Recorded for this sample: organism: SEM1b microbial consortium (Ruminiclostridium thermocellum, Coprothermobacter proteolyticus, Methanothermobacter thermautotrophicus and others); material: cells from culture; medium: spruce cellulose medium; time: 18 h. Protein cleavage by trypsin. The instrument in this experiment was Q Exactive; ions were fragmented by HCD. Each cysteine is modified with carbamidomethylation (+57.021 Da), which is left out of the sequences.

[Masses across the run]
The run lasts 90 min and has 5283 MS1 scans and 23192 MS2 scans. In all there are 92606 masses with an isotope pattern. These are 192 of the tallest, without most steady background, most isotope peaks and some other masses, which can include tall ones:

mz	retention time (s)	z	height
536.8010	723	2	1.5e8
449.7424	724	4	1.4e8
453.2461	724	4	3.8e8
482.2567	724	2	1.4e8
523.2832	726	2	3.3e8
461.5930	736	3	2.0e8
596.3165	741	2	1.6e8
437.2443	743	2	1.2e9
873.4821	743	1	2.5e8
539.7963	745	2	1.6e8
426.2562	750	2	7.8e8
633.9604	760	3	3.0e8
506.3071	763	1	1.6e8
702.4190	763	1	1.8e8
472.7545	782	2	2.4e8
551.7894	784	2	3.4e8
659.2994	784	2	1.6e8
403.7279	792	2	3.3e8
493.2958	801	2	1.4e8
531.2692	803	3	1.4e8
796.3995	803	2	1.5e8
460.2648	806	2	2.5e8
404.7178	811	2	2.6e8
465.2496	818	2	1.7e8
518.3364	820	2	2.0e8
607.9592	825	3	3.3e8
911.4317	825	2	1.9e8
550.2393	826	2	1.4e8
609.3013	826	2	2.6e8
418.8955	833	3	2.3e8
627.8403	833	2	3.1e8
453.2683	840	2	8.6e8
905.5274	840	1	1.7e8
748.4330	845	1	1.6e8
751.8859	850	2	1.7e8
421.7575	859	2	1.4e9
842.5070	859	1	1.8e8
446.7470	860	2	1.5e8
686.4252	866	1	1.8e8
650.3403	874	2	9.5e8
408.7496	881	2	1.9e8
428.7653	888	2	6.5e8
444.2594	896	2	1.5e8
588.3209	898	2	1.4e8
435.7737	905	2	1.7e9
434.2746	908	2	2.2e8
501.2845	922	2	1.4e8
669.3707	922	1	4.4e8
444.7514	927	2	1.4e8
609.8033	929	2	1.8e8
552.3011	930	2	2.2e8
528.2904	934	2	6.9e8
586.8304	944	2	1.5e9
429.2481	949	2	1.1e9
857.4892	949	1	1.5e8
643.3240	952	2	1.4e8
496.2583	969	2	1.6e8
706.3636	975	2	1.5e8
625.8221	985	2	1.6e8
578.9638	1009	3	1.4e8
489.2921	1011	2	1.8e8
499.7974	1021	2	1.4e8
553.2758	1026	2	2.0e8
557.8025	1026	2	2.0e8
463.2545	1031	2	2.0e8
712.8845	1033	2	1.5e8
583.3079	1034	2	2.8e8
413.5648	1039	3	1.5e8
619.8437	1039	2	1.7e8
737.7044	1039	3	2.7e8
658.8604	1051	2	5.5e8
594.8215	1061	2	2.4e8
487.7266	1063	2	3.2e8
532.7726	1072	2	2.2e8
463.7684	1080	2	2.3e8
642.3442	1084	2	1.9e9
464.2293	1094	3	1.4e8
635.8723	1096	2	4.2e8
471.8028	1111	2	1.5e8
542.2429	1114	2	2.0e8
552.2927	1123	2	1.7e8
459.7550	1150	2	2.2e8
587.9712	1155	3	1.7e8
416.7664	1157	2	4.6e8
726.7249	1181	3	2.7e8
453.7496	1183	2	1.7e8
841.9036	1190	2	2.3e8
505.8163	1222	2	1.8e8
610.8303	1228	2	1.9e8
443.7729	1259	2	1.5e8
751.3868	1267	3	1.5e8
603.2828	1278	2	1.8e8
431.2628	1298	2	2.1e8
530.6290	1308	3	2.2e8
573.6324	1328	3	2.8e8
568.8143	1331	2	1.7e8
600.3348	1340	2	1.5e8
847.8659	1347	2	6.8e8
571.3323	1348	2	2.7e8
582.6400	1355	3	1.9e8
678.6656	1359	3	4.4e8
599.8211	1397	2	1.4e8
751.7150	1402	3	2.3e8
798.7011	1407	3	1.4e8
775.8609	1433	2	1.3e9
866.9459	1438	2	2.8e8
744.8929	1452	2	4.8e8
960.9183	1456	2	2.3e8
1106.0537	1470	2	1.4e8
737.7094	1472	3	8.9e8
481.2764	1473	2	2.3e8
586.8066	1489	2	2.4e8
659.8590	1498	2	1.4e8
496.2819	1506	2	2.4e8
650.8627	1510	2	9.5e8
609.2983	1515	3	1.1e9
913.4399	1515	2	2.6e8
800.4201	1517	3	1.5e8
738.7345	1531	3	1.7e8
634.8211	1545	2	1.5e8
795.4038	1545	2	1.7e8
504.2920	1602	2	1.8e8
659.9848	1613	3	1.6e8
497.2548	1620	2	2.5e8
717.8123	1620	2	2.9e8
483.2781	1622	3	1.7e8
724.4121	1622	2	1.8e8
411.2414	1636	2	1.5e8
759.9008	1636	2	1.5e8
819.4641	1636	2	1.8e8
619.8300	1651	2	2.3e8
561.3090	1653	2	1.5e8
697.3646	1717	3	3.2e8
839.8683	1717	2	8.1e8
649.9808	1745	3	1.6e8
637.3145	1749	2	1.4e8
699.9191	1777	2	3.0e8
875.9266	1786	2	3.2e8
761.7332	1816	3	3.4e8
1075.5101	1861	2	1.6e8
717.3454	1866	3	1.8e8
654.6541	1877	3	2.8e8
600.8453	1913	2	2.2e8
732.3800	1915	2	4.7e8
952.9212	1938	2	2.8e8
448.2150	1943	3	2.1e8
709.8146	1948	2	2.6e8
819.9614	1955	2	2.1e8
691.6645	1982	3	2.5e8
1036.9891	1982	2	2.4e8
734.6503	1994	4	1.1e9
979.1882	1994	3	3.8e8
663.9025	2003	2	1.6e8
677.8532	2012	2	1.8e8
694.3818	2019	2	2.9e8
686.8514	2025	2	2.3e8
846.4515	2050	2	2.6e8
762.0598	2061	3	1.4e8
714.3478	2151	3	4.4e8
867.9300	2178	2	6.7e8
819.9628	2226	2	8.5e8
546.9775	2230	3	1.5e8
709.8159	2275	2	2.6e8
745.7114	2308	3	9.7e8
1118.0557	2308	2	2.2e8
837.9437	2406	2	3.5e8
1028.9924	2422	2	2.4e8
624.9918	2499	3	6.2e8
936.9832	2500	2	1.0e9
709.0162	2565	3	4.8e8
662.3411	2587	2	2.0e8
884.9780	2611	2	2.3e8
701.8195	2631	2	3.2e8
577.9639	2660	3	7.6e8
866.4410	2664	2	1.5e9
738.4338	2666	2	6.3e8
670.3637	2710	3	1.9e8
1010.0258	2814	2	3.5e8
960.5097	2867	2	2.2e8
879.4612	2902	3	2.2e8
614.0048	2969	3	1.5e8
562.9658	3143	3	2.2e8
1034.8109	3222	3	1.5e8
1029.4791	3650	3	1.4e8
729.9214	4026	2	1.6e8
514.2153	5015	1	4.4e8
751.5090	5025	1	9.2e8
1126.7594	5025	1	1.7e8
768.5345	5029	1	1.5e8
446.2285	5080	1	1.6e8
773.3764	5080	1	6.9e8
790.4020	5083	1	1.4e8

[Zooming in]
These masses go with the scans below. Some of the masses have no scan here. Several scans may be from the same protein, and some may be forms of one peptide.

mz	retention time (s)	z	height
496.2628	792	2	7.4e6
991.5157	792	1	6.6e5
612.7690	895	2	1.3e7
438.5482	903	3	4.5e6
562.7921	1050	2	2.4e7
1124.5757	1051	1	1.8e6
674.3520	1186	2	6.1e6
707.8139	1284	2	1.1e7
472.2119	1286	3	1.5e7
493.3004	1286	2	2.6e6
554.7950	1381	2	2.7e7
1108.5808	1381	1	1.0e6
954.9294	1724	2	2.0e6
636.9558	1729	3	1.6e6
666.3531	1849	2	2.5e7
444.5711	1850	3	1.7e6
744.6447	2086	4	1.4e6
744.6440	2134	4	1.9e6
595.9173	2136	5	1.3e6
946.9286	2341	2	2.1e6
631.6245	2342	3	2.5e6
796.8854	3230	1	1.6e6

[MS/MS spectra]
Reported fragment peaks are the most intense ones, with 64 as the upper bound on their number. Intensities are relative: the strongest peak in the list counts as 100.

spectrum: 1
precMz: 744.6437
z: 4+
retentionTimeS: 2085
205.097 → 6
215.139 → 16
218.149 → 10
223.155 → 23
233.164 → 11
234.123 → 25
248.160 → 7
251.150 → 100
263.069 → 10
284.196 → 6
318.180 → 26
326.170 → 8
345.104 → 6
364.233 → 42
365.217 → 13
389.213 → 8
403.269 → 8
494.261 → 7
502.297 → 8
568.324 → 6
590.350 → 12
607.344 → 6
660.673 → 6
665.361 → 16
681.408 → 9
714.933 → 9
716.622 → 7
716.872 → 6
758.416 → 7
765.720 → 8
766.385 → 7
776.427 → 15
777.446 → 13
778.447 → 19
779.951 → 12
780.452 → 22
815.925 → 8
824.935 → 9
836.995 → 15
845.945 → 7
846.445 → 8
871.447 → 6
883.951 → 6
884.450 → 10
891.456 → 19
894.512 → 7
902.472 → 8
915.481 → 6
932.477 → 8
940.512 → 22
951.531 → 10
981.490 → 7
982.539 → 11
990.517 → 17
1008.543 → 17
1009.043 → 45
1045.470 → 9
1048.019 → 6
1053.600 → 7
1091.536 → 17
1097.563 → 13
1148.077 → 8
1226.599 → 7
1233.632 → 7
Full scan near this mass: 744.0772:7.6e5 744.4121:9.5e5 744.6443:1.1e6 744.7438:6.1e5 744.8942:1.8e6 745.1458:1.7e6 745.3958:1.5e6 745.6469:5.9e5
Sequence: LHLFGLLSDGGVHSHNTHLYGLLEFAK
Chance of being right: 0.99
Source protein: 2,3-bisphosphoglycerate-independent phosphoglycerate mutase (gpmI, A3DBQ2, Acetivibrio thermocellus)
Ion assignments:
205.097 → internal FG
218.149 → y2
223.155 → a2
251.150 → b2
284.196 → internal GLL
318.180 → internal LFG
364.233 → b3
365.217 → y3
494.261 → y4
568.324 → b5
607.344 → y5
660.673 → y18+++
681.408 → b6
765.720 → y21+++
777.446 → y7
871.447 → y24+++
883.951 → y15++
884.450 → b17-H2O++
940.512 → y8
1048.019 → y19++
1053.600 → y9
1091.536 → y20++
1148.077 → y21++

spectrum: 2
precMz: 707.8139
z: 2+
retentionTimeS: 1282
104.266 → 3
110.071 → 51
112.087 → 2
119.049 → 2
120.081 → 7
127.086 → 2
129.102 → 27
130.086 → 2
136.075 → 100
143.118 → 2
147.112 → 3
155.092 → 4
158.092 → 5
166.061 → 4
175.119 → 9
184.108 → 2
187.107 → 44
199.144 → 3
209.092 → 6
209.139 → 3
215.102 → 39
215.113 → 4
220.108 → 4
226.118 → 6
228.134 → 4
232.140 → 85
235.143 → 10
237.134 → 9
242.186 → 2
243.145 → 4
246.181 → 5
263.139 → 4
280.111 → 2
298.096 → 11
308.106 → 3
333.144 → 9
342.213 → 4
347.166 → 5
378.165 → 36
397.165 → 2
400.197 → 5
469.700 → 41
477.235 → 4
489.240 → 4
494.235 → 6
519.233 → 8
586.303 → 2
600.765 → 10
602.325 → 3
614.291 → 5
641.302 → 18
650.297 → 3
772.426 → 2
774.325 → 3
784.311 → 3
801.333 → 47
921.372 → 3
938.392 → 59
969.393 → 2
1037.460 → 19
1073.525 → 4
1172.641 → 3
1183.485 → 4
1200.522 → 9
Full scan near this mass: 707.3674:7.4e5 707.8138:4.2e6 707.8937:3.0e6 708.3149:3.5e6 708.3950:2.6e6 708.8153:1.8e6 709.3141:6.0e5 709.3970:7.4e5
Sequence: DVYVHCFFDGR
Chance of being right: 0.99
Source protein: 2,3-bisphosphoglycerate-independent phosphoglycerate mutase (gpmI, A3DBQ2, Acetivibrio thermocellus)
Ion assignments:
110.071 → immonium H
112.087 → immonium R-NH3
120.081 → immonium F
136.075 → immonium Y
158.092 → y1-NH3
175.119 → y1
187.107 → a2
209.139 → internal VH-CO
215.102 → b2
215.113 → y2-NH3
232.140 → y2
235.143 → internal VY-CO
237.134 → internal VH
263.139 → internal VY
280.111 → internal CF-CO
298.096 → internal HC
308.106 → internal CF
347.166 → y3
378.165 → b3
397.165 → internal VHC
400.197 → internal YVH
469.700 → y7++
477.235 → b4
494.235 → y4
519.233 → y8++
600.765 → y9++
614.291 → b5
641.302 → y5
650.297 → y10++
774.325 → b6
784.311 → y6-NH3
801.333 → y6
921.372 → y7-NH3
938.392 → y7
1037.460 → y8
1183.485 → b9
1200.522 → y9

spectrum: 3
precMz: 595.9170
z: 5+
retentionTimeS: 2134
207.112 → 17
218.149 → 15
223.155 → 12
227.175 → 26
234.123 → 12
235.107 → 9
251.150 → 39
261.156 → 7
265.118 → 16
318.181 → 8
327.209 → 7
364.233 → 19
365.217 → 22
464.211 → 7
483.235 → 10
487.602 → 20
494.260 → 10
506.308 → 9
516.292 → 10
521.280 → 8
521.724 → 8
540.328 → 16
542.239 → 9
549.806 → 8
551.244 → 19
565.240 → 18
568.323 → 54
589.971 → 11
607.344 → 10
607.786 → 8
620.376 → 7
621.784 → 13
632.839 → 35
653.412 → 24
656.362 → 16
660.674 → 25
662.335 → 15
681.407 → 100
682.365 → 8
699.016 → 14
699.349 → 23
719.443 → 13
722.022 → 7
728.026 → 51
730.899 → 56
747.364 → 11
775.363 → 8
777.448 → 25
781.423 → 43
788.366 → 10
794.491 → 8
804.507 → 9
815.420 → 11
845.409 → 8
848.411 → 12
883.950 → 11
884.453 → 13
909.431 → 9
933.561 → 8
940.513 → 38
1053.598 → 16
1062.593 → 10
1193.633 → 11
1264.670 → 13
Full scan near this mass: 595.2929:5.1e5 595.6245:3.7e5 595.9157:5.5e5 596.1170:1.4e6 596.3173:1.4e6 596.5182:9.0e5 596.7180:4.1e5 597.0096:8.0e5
Same neutral mass as scan 1, in a different charge state. Shared peaks include that scan's y3, y4, y5, y7, y8, y9, y15++ and y18+++.
Sequence: LHLFGLLSDGGVHSHNTHLYGLLEFAK
Chance of being right: 0.99
Source protein: 2,3-bisphosphoglycerate-independent phosphoglycerate mutase (gpmI, A3DBQ2, Acetivibrio thermocellus)
Ion assignments:
218.149 → y2
223.155 → a2
227.175 → internal LL
251.150 → b2
318.181 → internal LFG
364.233 → b3
365.217 → y3
494.260 → y4
540.328 → a5
568.323 → b5
607.344 → y5
653.412 → a6
660.674 → y18+++
681.407 → b6
699.016 → y19+++
699.349 → y19+++ isotope
728.026 → y20+++
777.448 → y7
794.491 → b7
815.420 → y14++
883.950 → y15++
884.453 → b17-H2O++
940.513 → y8
1053.598 → y9

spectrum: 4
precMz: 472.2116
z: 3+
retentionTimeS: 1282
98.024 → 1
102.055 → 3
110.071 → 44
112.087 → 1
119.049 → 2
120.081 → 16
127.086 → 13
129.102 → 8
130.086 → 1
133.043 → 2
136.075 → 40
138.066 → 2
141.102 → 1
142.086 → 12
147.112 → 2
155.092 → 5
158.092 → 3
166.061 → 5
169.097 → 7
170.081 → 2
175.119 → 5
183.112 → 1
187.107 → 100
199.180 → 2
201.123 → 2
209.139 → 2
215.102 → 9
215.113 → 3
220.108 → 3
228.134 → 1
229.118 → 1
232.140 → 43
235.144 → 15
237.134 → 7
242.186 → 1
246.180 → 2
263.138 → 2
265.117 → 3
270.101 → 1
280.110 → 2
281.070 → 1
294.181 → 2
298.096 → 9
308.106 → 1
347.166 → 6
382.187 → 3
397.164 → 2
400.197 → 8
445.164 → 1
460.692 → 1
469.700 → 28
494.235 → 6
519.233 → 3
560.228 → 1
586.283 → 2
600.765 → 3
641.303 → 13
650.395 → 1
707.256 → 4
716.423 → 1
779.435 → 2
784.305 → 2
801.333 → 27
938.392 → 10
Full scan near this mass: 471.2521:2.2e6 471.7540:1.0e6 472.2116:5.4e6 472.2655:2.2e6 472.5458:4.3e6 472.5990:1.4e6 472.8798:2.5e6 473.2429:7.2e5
Same neutral mass as scan 2, in a different charge state and at about the same time. Recurring here: scan 2's y3, y4, y5, y6, y7, y7++, y8++ and y9++.
Sequence: DVYVHCFFDGR
Chance of being right: 0.99
Source protein: 2,3-bisphosphoglycerate-independent phosphoglycerate mutase (gpmI, A3DBQ2, Acetivibrio thermocellus)
Ion assignments:
110.071 → immonium H
112.087 → immonium R-NH3
120.081 → immonium F
133.043 → immonium C(cam)
136.075 → immonium Y
158.092 → y1-NH3
175.119 → y1
187.107 → a2
209.139 → internal VH-CO
215.102 → b2
215.113 → y2-NH3
232.140 → y2
235.144 → internal VY-CO
237.134 → internal VH
263.138 → internal VY
270.101 → internal HC-CO
280.110 → internal CF-CO
298.096 → internal HC
308.106 → internal CF
347.166 → y3
397.164 → internal VHC
400.197 → internal YVH
445.164 → internal HCF
460.692 → y7-H2O++
469.700 → y7++
494.235 → y4
519.233 → y8++
560.228 → internal YVHC
600.765 → y9++
641.303 → y5
784.305 → y6-NH3
801.333 → y6
938.392 → y7

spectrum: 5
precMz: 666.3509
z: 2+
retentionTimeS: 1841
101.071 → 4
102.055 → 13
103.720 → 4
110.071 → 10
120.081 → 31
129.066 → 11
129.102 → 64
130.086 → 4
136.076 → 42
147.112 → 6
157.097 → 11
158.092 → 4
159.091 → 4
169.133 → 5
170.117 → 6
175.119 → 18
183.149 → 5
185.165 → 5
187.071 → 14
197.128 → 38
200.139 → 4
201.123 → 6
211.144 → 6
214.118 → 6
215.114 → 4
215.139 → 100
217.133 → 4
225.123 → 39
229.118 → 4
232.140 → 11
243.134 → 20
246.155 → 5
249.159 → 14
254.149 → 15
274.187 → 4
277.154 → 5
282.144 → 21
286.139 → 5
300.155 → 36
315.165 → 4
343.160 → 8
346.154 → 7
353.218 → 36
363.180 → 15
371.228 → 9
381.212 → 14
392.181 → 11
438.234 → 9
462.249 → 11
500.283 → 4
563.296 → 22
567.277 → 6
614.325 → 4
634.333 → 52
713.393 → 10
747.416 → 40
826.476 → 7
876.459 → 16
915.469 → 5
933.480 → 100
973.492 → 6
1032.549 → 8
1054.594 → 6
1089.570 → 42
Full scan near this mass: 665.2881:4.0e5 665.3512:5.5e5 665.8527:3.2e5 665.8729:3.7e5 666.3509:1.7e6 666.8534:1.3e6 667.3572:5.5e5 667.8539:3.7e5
Sequence: EIGVGEIATVMGR
Chance of being right: 0.99
Source protein: 2,3-bisphosphoglycerate-independent phosphoglycerate mutase (gpmI, A3DBQ2, Acetivibrio thermocellus)
Ion assignments:
102.055 → a1
129.102 → internal GV-CO
157.097 → internal GV
158.092 → y1-NH3
175.119 → y1
187.071 → internal GE
201.123 → internal TV
214.118 → internal GVG
215.114 → y2-NH3
215.139 → a2
225.123 → b2-H2O
232.140 → y2
243.134 → b2
282.144 → b3-H2O
286.139 → internal VGE
300.155 → b3
343.160 → internal GVGE
346.154 → y3-NH3
363.180 → y3
381.212 → b4-H2O
438.234 → b5-H2O
462.249 → y4
563.296 → y5
567.277 → b6-H2O
634.333 → y6
747.416 → y7
876.459 → y8
915.469 → y9-H2O
933.480 → y9
1032.549 → y10
1089.570 → y11

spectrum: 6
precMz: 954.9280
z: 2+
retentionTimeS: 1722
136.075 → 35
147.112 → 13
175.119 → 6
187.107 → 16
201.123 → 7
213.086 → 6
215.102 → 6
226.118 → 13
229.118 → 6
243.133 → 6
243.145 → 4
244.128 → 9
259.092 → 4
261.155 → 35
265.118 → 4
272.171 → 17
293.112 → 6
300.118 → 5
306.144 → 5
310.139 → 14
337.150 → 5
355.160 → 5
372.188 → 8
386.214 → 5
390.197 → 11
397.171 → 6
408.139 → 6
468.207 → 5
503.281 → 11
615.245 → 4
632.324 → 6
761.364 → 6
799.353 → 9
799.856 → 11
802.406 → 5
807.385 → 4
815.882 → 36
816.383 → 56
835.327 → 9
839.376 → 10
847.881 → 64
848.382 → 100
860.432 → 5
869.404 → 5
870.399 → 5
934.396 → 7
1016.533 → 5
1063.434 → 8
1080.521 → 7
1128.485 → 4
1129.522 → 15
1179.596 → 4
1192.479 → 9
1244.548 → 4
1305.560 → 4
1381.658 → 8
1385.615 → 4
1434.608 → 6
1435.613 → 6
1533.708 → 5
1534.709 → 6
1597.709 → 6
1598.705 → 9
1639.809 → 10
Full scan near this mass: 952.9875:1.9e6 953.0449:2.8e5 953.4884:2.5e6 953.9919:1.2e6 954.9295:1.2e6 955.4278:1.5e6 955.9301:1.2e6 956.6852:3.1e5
Sequence: DVPPDSAM[Oxidation]GYVEELENK
Chance of being right: 0.99
Source protein: 2,3-bisphosphoglycerate-independent phosphoglycerate mutase (gpmI, A3DBQ2, Acetivibrio thermocellus)
Ion assignments:
136.075 → immonium Y
147.112 → y1
187.107 → a2
215.102 → b2
243.145 → y2-H2O
244.128 → y2-NH3
261.155 → y2
300.118 → internal PDS
310.139 → internal PPD
372.188 → y3-H2O
390.197 → y3
397.171 → internal PPDS
468.207 → internal PPDSA
503.281 → y4
615.245 → internal PPDSAM[Oxidation]
632.324 → y5
761.364 → y6
799.353 → y14++
799.856 → y14++ isotope
815.882 → y15-CH4SO++
816.383 → y15-CH4SO++ isotope
847.881 → y15++
848.382 → y15++ isotope
860.432 → y7
1080.521 → y9
1385.615 → y12
1533.708 → y14-CH4SO
1534.709 → y14-CH4SO isotope
1597.709 → y14
1598.705 → y14 isotope

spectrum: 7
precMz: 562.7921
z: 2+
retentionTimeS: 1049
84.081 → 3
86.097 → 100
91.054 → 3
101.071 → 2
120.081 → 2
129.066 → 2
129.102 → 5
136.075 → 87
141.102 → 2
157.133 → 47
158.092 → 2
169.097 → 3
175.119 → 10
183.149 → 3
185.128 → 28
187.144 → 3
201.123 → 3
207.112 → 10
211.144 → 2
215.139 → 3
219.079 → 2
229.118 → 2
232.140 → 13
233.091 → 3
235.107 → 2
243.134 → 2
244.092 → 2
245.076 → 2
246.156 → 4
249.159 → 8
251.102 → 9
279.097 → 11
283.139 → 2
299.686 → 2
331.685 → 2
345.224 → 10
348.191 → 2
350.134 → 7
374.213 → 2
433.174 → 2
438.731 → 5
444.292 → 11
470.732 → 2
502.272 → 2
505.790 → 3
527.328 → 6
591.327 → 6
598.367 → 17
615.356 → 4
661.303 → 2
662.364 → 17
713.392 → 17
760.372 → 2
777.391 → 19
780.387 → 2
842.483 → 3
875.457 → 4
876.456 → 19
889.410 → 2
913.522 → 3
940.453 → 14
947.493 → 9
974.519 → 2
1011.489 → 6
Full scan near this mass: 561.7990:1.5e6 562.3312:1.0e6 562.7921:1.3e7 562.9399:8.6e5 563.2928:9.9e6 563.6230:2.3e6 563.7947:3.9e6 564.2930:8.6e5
Sequence: LAYDAM[Oxidation]VLGR
Chance of being right: 0.99
Source protein: 2,3-bisphosphoglycerate-independent phosphoglycerate mutase (gpmI, A3DBQ2, Acetivibrio thermocellus)
Ion assignments:
86.097 → immonium L/I
136.075 → immonium Y
157.133 → a2
158.092 → y1-NH3
175.119 → y1
185.128 → b2
207.112 → internal AY-CO
219.079 → internal AM[Oxidation]
232.140 → y2
235.107 → internal AY
251.102 → internal YD-CO
279.097 → internal YD
299.686 → y6-CH4SO++
331.685 → y6++
345.224 → y3
348.191 → b3
350.134 → internal AYD
433.174 → internal DAM[Oxidation]V
438.731 → y8-CH4SO++
444.292 → y4
470.732 → y8++
527.328 → y5-CH4SO
591.327 → y5
598.367 → y6-CH4SO
662.364 → y6
713.392 → y7-CH4SO
777.391 → y7
876.456 → y8-CH4SO
940.453 → y8
947.493 → y9-CH4SO
1011.489 → y9

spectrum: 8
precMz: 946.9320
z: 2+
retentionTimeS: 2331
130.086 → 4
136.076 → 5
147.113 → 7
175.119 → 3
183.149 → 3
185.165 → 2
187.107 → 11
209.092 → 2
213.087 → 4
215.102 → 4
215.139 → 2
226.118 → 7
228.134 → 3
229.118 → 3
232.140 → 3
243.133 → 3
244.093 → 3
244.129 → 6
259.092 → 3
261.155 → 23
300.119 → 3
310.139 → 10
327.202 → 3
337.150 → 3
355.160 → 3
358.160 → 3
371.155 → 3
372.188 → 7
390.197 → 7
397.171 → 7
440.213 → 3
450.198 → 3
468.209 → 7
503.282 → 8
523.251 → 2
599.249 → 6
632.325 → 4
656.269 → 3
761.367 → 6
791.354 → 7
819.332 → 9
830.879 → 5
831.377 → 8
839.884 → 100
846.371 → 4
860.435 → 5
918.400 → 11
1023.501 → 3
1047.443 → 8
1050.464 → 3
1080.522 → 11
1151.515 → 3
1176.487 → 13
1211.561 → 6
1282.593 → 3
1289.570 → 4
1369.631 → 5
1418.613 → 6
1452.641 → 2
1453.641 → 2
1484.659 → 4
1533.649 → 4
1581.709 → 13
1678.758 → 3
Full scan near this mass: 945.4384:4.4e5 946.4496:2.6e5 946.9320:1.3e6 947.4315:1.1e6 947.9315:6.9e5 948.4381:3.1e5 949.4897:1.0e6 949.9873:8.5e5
Relative to scan 6, this peptide measures about 15.99 Da lighter. The peaks in common include that scan's y1, y2, y3, y4, y5, y6, y7 and y9. Shifted by that mass, divided by the ion's charge: that scan's y12 to 1369.631, y14 to 1581.709, y14++ to 791.354, y15++ to 839.884.
Sequence: DVPPDSAMGYVEELENK
Chance of being right: 0.99
Source protein: 2,3-bisphosphoglycerate-independent phosphoglycerate mutase (gpmI, A3DBQ2, Acetivibrio thermocellus)
Ion assignments:
130.086 → y1-NH3
136.076 → immonium Y
147.113 → y1
187.107 → a2
213.087 → internal PD
215.102 → b2
215.139 → internal EL-CO
229.118 → internal VE
243.133 → internal EL
244.093 → internal EN
244.129 → y2-NH3
259.092 → internal EE
261.155 → y2
300.119 → internal PDS
310.139 → internal PPD
358.160 → internal VEE
371.155 → internal PDSA
372.188 → y3-H2O
390.197 → y3
397.171 → internal PPDS
468.209 → internal PPDSA
503.282 → y4
599.249 → internal PPDSAM
632.325 → y5
761.367 → y6
791.354 → y14++
830.879 → y15-H2O++
831.377 → y15-NH3++
839.884 → y15++
860.435 → y7
1023.501 → y8
1080.522 → y9
1211.561 → y10
1282.593 → y11
1369.631 → y12
1484.659 → y13
1581.709 → y14
1678.758 → y15
Likely interfering peptide: VINISDVTGFPECLDGR/2 at m/z 946.46, with y1 175.119, y2 232.140, b3 327.202, y7 846.371, y9 1050.464, y10 1151.515, y13 1452.641

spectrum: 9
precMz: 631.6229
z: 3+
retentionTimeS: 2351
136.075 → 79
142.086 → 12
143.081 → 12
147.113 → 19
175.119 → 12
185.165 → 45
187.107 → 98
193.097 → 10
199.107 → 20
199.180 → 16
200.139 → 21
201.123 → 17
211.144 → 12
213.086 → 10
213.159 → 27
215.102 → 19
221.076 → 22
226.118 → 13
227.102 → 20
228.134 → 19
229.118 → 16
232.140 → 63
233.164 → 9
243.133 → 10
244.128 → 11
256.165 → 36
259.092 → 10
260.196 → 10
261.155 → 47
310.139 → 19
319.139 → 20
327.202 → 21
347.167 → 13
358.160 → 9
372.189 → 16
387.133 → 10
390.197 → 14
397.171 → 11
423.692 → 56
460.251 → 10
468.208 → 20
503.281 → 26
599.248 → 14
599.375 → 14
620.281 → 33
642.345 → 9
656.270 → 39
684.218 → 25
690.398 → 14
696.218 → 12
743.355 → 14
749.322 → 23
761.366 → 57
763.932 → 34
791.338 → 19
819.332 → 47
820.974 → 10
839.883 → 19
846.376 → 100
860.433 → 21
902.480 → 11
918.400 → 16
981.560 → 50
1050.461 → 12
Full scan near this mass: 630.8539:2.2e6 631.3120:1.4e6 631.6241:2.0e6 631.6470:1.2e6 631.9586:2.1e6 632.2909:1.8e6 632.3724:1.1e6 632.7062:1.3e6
Same neutral mass as scan 8, at another charge and at about the same time. Recurring here: that scan's b2, y1, y2, y3, y4, y6, y7 and y15++.
Sequence: DVPPDSAMGYVEELENK
Chance of being right: 0.90
Source protein: 2,3-bisphosphoglycerate-independent phosphoglycerate mutase (gpmI, A3DBQ2, Acetivibrio thermocellus)
Ion assignments:
136.075 → immonium Y
147.113 → y1
187.107 → a2
215.102 → b2
244.128 → y2-NH3
261.155 → y2
310.139 → internal PPD
358.160 → internal VEE
372.189 → y3-H2O
390.197 → y3
397.171 → internal PPDS
468.208 → internal PPDSA
503.281 → y4
599.248 → internal PPDSAM
743.355 → y6-H2O
761.366 → y6
839.883 → y15++
860.433 → y7
Likely interfering peptide: VINISDVTGFPECLDGR/3 at m/z 631.31, with y1 175.119, b2 213.159, y2 232.140, b3 327.202, y3 347.167, y4 460.251, y5 620.281, b6 642.345, y6 749.322, y7 846.376, y9 1050.461

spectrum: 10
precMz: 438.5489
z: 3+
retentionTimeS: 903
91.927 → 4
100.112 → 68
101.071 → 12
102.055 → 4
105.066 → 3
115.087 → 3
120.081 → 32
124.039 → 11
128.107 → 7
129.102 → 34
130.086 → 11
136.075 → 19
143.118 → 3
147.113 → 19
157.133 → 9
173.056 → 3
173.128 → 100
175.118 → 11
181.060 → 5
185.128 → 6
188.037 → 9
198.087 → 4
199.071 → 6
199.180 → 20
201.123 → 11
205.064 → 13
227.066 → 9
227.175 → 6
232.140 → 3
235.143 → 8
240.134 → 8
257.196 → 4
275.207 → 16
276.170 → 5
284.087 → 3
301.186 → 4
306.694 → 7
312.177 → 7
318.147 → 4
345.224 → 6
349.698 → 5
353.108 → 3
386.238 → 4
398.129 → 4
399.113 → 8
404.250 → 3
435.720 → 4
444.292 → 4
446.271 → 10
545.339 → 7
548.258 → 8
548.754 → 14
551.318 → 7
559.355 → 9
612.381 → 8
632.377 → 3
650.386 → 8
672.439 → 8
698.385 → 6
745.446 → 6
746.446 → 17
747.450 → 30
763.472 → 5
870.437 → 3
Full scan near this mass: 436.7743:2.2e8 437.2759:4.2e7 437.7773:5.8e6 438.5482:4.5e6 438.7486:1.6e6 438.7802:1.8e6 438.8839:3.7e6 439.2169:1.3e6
Sequence: SIQDGDFFEKK
Chance of being right: 0.99
Source protein: 2,3-bisphosphoglycerate-independent phosphoglycerate mutase (gpmI, A3DBQ2, Acetivibrio thermocellus)
Ion assignments:
101.071 → immonium Q
102.055 → immonium E
120.081 → immonium F
129.102 → y1-H2O
130.086 → y1-NH3
147.113 → y1
173.128 → a2
201.123 → b2
257.196 → y2-H2O
275.207 → y2
301.186 → a3
349.698 → y5++
386.238 → y3-H2O
404.250 → y3
435.720 → y7++
548.258 → y9-H2O++
548.754 → y9-NH3++
551.318 → y4
698.385 → y5
870.437 → y7

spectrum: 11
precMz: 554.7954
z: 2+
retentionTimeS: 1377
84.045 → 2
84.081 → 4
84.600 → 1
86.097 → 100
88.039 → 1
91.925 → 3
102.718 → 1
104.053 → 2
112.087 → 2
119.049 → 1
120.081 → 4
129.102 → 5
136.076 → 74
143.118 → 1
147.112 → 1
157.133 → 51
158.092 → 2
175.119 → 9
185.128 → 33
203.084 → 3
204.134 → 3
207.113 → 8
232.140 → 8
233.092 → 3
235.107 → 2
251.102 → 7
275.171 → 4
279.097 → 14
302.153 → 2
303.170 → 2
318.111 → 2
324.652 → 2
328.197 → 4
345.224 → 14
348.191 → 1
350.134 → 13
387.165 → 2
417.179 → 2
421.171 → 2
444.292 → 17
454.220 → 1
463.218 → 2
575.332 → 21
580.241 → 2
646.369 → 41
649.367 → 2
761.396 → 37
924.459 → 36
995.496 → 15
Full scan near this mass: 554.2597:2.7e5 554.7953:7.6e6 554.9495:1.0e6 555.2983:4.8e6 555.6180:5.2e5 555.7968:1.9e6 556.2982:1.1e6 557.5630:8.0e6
Compared with scan 7, the neutral mass is about 15.99 Da lighter. Shared peaks include that scan's b2, b3, y1, y2, y3 and y4. Moved by the same mass: scan 7's y5 to 575.332, y6 to 646.369, y7 to 761.396, y8 to 924.459, y9 to 995.496.
Sequence: LAYDAMVLGR
Chance of being right: 0.99
Source protein: 2,3-bisphosphoglycerate-independent phosphoglycerate mutase (gpmI, A3DBQ2, Acetivibrio thermocellus)
Ion assignments:
86.097 → immonium L/I
88.039 → immonium D
104.053 → immonium M
112.087 → immonium R-NH3
136.076 → immonium Y
157.133 → a2
158.092 → y1-NH3
175.119 → y1
185.128 → b2
203.084 → internal AM
207.113 → internal AY-CO
232.140 → y2
235.107 → internal AY
251.102 → internal YD-CO
279.097 → internal YD
302.153 → internal AMV
318.111 → internal DAM
328.197 → y3-NH3
345.224 → y3
348.191 → b3
350.134 → internal AYD
417.179 → internal DAMV
421.171 → internal AYDA
444.292 → y4
454.220 → y8-NH3++
463.218 → b4
575.332 → y5
646.369 → y6
761.396 → y7
924.459 → y8
995.496 → y9

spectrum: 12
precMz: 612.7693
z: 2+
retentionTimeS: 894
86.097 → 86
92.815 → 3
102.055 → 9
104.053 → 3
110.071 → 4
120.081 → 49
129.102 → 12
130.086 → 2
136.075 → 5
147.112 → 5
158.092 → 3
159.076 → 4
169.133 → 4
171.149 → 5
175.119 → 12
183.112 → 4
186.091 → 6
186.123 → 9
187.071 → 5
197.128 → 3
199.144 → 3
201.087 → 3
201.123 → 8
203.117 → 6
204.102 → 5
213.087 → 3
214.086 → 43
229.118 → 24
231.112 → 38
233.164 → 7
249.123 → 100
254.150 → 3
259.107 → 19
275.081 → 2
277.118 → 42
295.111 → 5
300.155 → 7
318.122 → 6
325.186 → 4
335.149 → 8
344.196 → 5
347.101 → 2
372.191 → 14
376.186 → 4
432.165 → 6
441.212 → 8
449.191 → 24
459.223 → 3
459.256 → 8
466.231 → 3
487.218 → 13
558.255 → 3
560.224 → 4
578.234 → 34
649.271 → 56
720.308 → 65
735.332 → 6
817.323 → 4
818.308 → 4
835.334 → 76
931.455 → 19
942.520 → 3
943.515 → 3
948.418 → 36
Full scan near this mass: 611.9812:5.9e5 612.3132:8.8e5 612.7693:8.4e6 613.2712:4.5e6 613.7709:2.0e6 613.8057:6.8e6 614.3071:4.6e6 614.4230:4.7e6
Sequence: EFLDAAENCR
Chance of being right: 0.99
Source protein: 2,3-bisphosphoglycerate-independent phosphoglycerate mutase (gpmI, A3DBQ2, Acetivibrio thermocellus)
Ion assignments:
86.097 → immonium L/I
102.055 → a1
120.081 → immonium F
158.092 → y1-NH3
159.076 → internal DA-CO
175.119 → y1
187.071 → internal DA
201.087 → internal AE
201.123 → internal LD-CO
229.118 → internal LD
249.123 → a2
259.107 → b2-H2O
275.081 → internal NC
277.118 → b2
300.155 → internal LDA
318.122 → y2-NH3
335.149 → y2
372.191 → b3-H2O
376.186 → internal FLD
432.165 → y3-NH3
449.191 → y3
487.218 → b4-H2O
558.255 → b5-H2O
560.224 → y4-H2O
578.234 → y4
649.271 → y5
720.308 → y6
817.323 → y7-H2O
818.308 → y7-NH3
835.334 → y7
948.418 → y8

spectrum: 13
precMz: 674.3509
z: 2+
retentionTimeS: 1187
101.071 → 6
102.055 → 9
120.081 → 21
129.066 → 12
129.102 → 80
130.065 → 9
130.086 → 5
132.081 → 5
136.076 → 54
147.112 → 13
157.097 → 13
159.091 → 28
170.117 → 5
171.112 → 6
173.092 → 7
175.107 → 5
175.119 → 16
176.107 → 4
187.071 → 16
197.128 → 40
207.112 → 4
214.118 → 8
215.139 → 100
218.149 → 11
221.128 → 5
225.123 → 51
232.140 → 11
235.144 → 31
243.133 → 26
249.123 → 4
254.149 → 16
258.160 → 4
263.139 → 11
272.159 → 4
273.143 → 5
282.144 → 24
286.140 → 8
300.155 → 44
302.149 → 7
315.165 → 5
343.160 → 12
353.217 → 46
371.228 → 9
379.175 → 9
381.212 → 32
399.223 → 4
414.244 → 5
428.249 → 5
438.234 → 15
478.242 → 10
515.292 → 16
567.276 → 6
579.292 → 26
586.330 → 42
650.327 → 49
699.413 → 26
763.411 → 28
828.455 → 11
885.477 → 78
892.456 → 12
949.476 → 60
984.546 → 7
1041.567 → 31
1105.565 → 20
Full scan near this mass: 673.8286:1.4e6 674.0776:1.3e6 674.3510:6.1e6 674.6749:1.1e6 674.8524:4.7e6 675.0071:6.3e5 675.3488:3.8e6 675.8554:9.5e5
Against scan 5, the neutral mass is about 16.00 Da heavier. Shared peaks include that scan's b2, b3, y1 and y2. Shifted by that mass: scan 5's y3 to 379.175, y4 to 478.242, y5 to 579.292, y6 to 650.327, y7 to 763.411.
Sequence: EIGVGEIATVM[Oxidation]GR
Chance of being right: 0.99
Source protein: 2,3-bisphosphoglycerate-independent phosphoglycerate mutase (gpmI, A3DBQ2, Acetivibrio thermocellus)
Ion assignments:
102.055 → a1
129.102 → internal GV-CO
157.097 → internal GV
171.112 → internal IG
173.092 → internal AT
175.119 → y1
187.071 → internal GE
214.118 → internal GVG
215.139 → a2
225.123 → b2-H2O
232.140 → y2
243.133 → b2
272.159 → a3
282.144 → b3-H2O
286.140 → internal VGE
300.155 → b3
343.160 → internal GVGE
371.228 → a4
379.175 → y3
381.212 → b4-H2O
399.223 → b4
414.244 → y4-CH4SO
438.234 → b5-H2O
478.242 → y4
515.292 → y5-CH4SO
567.276 → b6-H2O
579.292 → y5
586.330 → y6-CH4SO
650.327 → y6
699.413 → y7-CH4SO
763.411 → y7
828.455 → y8-CH4SO
885.477 → y9-CH4SO
892.456 → y8
949.476 → y9
984.546 → y10-CH4SO
1041.567 → y11-CH4SO
1105.565 → y11

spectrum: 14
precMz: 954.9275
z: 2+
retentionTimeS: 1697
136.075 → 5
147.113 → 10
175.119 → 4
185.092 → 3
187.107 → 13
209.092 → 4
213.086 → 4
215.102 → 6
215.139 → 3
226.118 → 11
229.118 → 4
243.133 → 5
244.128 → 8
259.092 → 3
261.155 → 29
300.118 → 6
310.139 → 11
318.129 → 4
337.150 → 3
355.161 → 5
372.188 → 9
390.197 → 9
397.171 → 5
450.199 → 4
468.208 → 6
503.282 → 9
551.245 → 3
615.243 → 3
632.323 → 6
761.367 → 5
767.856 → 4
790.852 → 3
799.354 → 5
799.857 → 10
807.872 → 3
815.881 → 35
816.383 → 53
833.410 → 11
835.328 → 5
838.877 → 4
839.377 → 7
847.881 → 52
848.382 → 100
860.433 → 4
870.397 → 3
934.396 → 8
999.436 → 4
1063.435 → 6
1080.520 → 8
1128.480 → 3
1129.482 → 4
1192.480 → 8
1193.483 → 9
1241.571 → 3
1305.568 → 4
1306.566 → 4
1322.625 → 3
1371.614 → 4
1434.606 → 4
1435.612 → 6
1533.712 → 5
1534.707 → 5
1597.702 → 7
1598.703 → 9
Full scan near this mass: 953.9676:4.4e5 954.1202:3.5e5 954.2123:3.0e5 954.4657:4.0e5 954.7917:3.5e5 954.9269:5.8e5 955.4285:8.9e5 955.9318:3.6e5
The same precursor as scan 6 and at about the same time. The peaks in common include scan 6's y4, y5, y6, y7, y9, y14, y14++ and y15++.
Sequence: DVPPDSAM[Oxidation]GYVEELENK
Chance of being right: 0.99
Source protein: 2,3-bisphosphoglycerate-independent phosphoglycerate mutase (gpmI, A3DBQ2, Acetivibrio thermocellus)
Ion assignments:
136.075 → immonium Y
147.113 → y1
187.107 → a2
215.102 → b2
244.128 → y2-NH3
261.155 → y2
300.118 → internal PDS
310.139 → internal PPD
372.188 → y3-H2O
390.197 → y3
397.171 → internal PPDS
468.208 → internal PPDSA
503.282 → y4
615.243 → internal PPDSAM[Oxidation]
632.323 → y5
761.367 → y6
799.354 → y14++
815.881 → y15-CH4SO++
816.383 → y15-CH4SO++ isotope
838.877 → y15-H2O++
839.377 → y15-H2O++ isotope
847.881 → y15++
848.382 → y15++ isotope
860.433 → y7
1080.520 → y9
1533.712 → y14-CH4SO
1534.707 → y14-CH4SO isotope
1597.702 → y14
1598.703 → y14 isotope

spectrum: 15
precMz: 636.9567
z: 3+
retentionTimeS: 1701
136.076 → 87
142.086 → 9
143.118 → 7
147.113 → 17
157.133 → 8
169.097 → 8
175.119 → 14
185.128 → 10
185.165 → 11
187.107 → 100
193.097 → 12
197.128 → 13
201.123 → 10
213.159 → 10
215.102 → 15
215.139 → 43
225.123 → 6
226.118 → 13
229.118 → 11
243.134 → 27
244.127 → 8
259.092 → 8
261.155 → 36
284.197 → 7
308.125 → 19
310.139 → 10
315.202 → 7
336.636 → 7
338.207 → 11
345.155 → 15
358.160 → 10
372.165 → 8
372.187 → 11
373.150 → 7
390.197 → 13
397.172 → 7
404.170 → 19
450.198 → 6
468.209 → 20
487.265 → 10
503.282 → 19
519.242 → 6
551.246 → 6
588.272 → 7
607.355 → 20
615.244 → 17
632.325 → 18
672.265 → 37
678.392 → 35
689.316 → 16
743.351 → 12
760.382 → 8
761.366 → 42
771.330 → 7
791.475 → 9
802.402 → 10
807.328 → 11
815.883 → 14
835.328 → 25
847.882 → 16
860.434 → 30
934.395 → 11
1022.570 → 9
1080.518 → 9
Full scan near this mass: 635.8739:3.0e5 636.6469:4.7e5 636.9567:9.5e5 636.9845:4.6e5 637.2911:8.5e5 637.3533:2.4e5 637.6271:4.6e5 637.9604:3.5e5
The same neutral mass as scan 6, at another charge and at about the same time. Recurring here: that scan's y2, y3, y4, y5, y6, y7, y9 and y15++.
Sequence: DVPPDSAM[Oxidation]GYVEELENK
Chance of being right: 0.99
Source protein: 2,3-bisphosphoglycerate-independent phosphoglycerate mutase (gpmI, A3DBQ2, Acetivibrio thermocellus)
Ion assignments:
136.076 → immonium Y
147.113 → y1
187.107 → a2
197.128 → internal VP
201.123 → internal VE-CO
215.102 → b2
215.139 → internal EL-CO
225.123 → internal EL-H2O
229.118 → internal VE
243.134 → internal EL
244.127 → y2-NH3
259.092 → internal EE
261.155 → y2
310.139 → internal PPD
358.160 → internal VEE
372.187 → y3-H2O
390.197 → y3
397.172 → internal PPDS
468.209 → internal PPDSA
503.282 → y4
615.244 → internal PPDSAM[Oxidation]
632.325 → y5
743.351 → y6-H2O
761.366 → y6
815.883 → y15-CH4SO++
847.882 → y15++
860.434 → y7
1080.518 → y9

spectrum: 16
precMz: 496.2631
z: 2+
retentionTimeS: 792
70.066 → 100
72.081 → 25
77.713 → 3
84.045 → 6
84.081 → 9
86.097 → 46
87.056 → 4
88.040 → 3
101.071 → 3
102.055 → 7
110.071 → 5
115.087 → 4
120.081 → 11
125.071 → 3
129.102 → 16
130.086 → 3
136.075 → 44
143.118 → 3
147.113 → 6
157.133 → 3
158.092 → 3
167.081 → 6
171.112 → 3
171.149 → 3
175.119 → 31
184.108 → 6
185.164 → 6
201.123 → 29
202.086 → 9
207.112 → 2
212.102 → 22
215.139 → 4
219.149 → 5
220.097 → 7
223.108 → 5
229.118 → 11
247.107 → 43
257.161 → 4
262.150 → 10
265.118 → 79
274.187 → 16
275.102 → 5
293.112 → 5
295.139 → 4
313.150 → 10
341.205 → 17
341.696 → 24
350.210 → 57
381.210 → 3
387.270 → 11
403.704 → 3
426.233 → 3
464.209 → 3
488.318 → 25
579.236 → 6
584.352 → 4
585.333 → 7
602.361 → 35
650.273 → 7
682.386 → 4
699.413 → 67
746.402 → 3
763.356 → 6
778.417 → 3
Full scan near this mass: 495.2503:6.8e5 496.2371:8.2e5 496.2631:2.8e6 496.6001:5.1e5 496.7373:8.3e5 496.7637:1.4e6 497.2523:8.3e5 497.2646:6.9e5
Sequence: EYPNTIVR
Chance of being right: 0.98
Source protein: 2,3-bisphosphoglycerate-independent phosphoglycerate mutase (gpmI, A3DBQ2, Acetivibrio thermocellus)
Ion assignments:
70.066 → immonium P
72.081 → immonium V
84.045 → immonium E-H2O
86.097 → immonium L/I
87.056 → immonium N
102.055 → a1
136.075 → immonium Y
158.092 → y1-NH3
175.119 → y1
184.108 → internal PN-CO
212.102 → internal PN
215.139 → internal TI
257.161 → y2-NH3
265.118 → a2
274.187 → y2
275.102 → b2-H2O
293.112 → b2
295.139 → internal PNT-H2O
313.150 → internal PNT
341.205 → y6-H2O++
341.696 → y6-NH3++
350.210 → y6++
387.270 → y3
426.233 → internal PNTI
488.318 → y4
584.352 → y5-H2O
585.333 → y5-NH3
602.361 → y5
682.386 → y6-NH3
699.413 → y6

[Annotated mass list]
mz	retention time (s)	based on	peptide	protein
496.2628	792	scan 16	EYPNTIVR	gpmI
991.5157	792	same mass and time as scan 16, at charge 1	EYPNTIVR	gpmI
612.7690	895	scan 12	EFLDAAENCR	gpmI
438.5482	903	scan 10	SIQDGDFFEKK	gpmI
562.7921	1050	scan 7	LAYDAM[Oxidation]VLGR	gpmI
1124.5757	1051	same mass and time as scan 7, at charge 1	LAYDAM[Oxidation]VLGR	gpmI
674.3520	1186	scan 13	EIGVGEIATVM[Oxidation]GR	gpmI
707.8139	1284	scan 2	DVYVHCFFDGR	gpmI
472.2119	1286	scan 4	DVYVHCFFDGR	gpmI
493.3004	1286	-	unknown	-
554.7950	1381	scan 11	LAYDAMVLGR	gpmI
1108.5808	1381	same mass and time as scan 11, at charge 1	LAYDAMVLGR	gpmI
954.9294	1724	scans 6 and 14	DVPPDSAM[Oxidation]GYVEELENK	gpmI
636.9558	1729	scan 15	DVPPDSAM[Oxidation]GYVEELENK	gpmI
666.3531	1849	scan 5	EIGVGEIATVMGR	gpmI
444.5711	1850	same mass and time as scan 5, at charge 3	EIGVGEIATVMGR	gpmI
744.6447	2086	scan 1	LHLFGLLSDGGVHSHNTHLYGLLEFAK	gpmI
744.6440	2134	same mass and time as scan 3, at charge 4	LHLFGLLSDGGVHSHNTHLYGLLEFAK	gpmI
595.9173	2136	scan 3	LHLFGLLSDGGVHSHNTHLYGLLEFAK	gpmI
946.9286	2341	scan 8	DVPPDSAMGYVEELENK	gpmI
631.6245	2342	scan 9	DVPPDSAMGYVEELENK	gpmI
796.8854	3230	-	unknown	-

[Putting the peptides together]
- Scans 1, 2, 3, 4, 5, 6, 7, 8, 9, 10, 11, 12, 13, 14, 15 and 16: 8 peptides of 2,3-bisphosphoglycerate-independent phosphoglycerate mutase (gpmI, A3DBQ2, Acetivibrio thermocellus). These scans cover residues 39-46, 85-105, 111-137, 143-170, 173-185 and 200-209 of its 511 residues.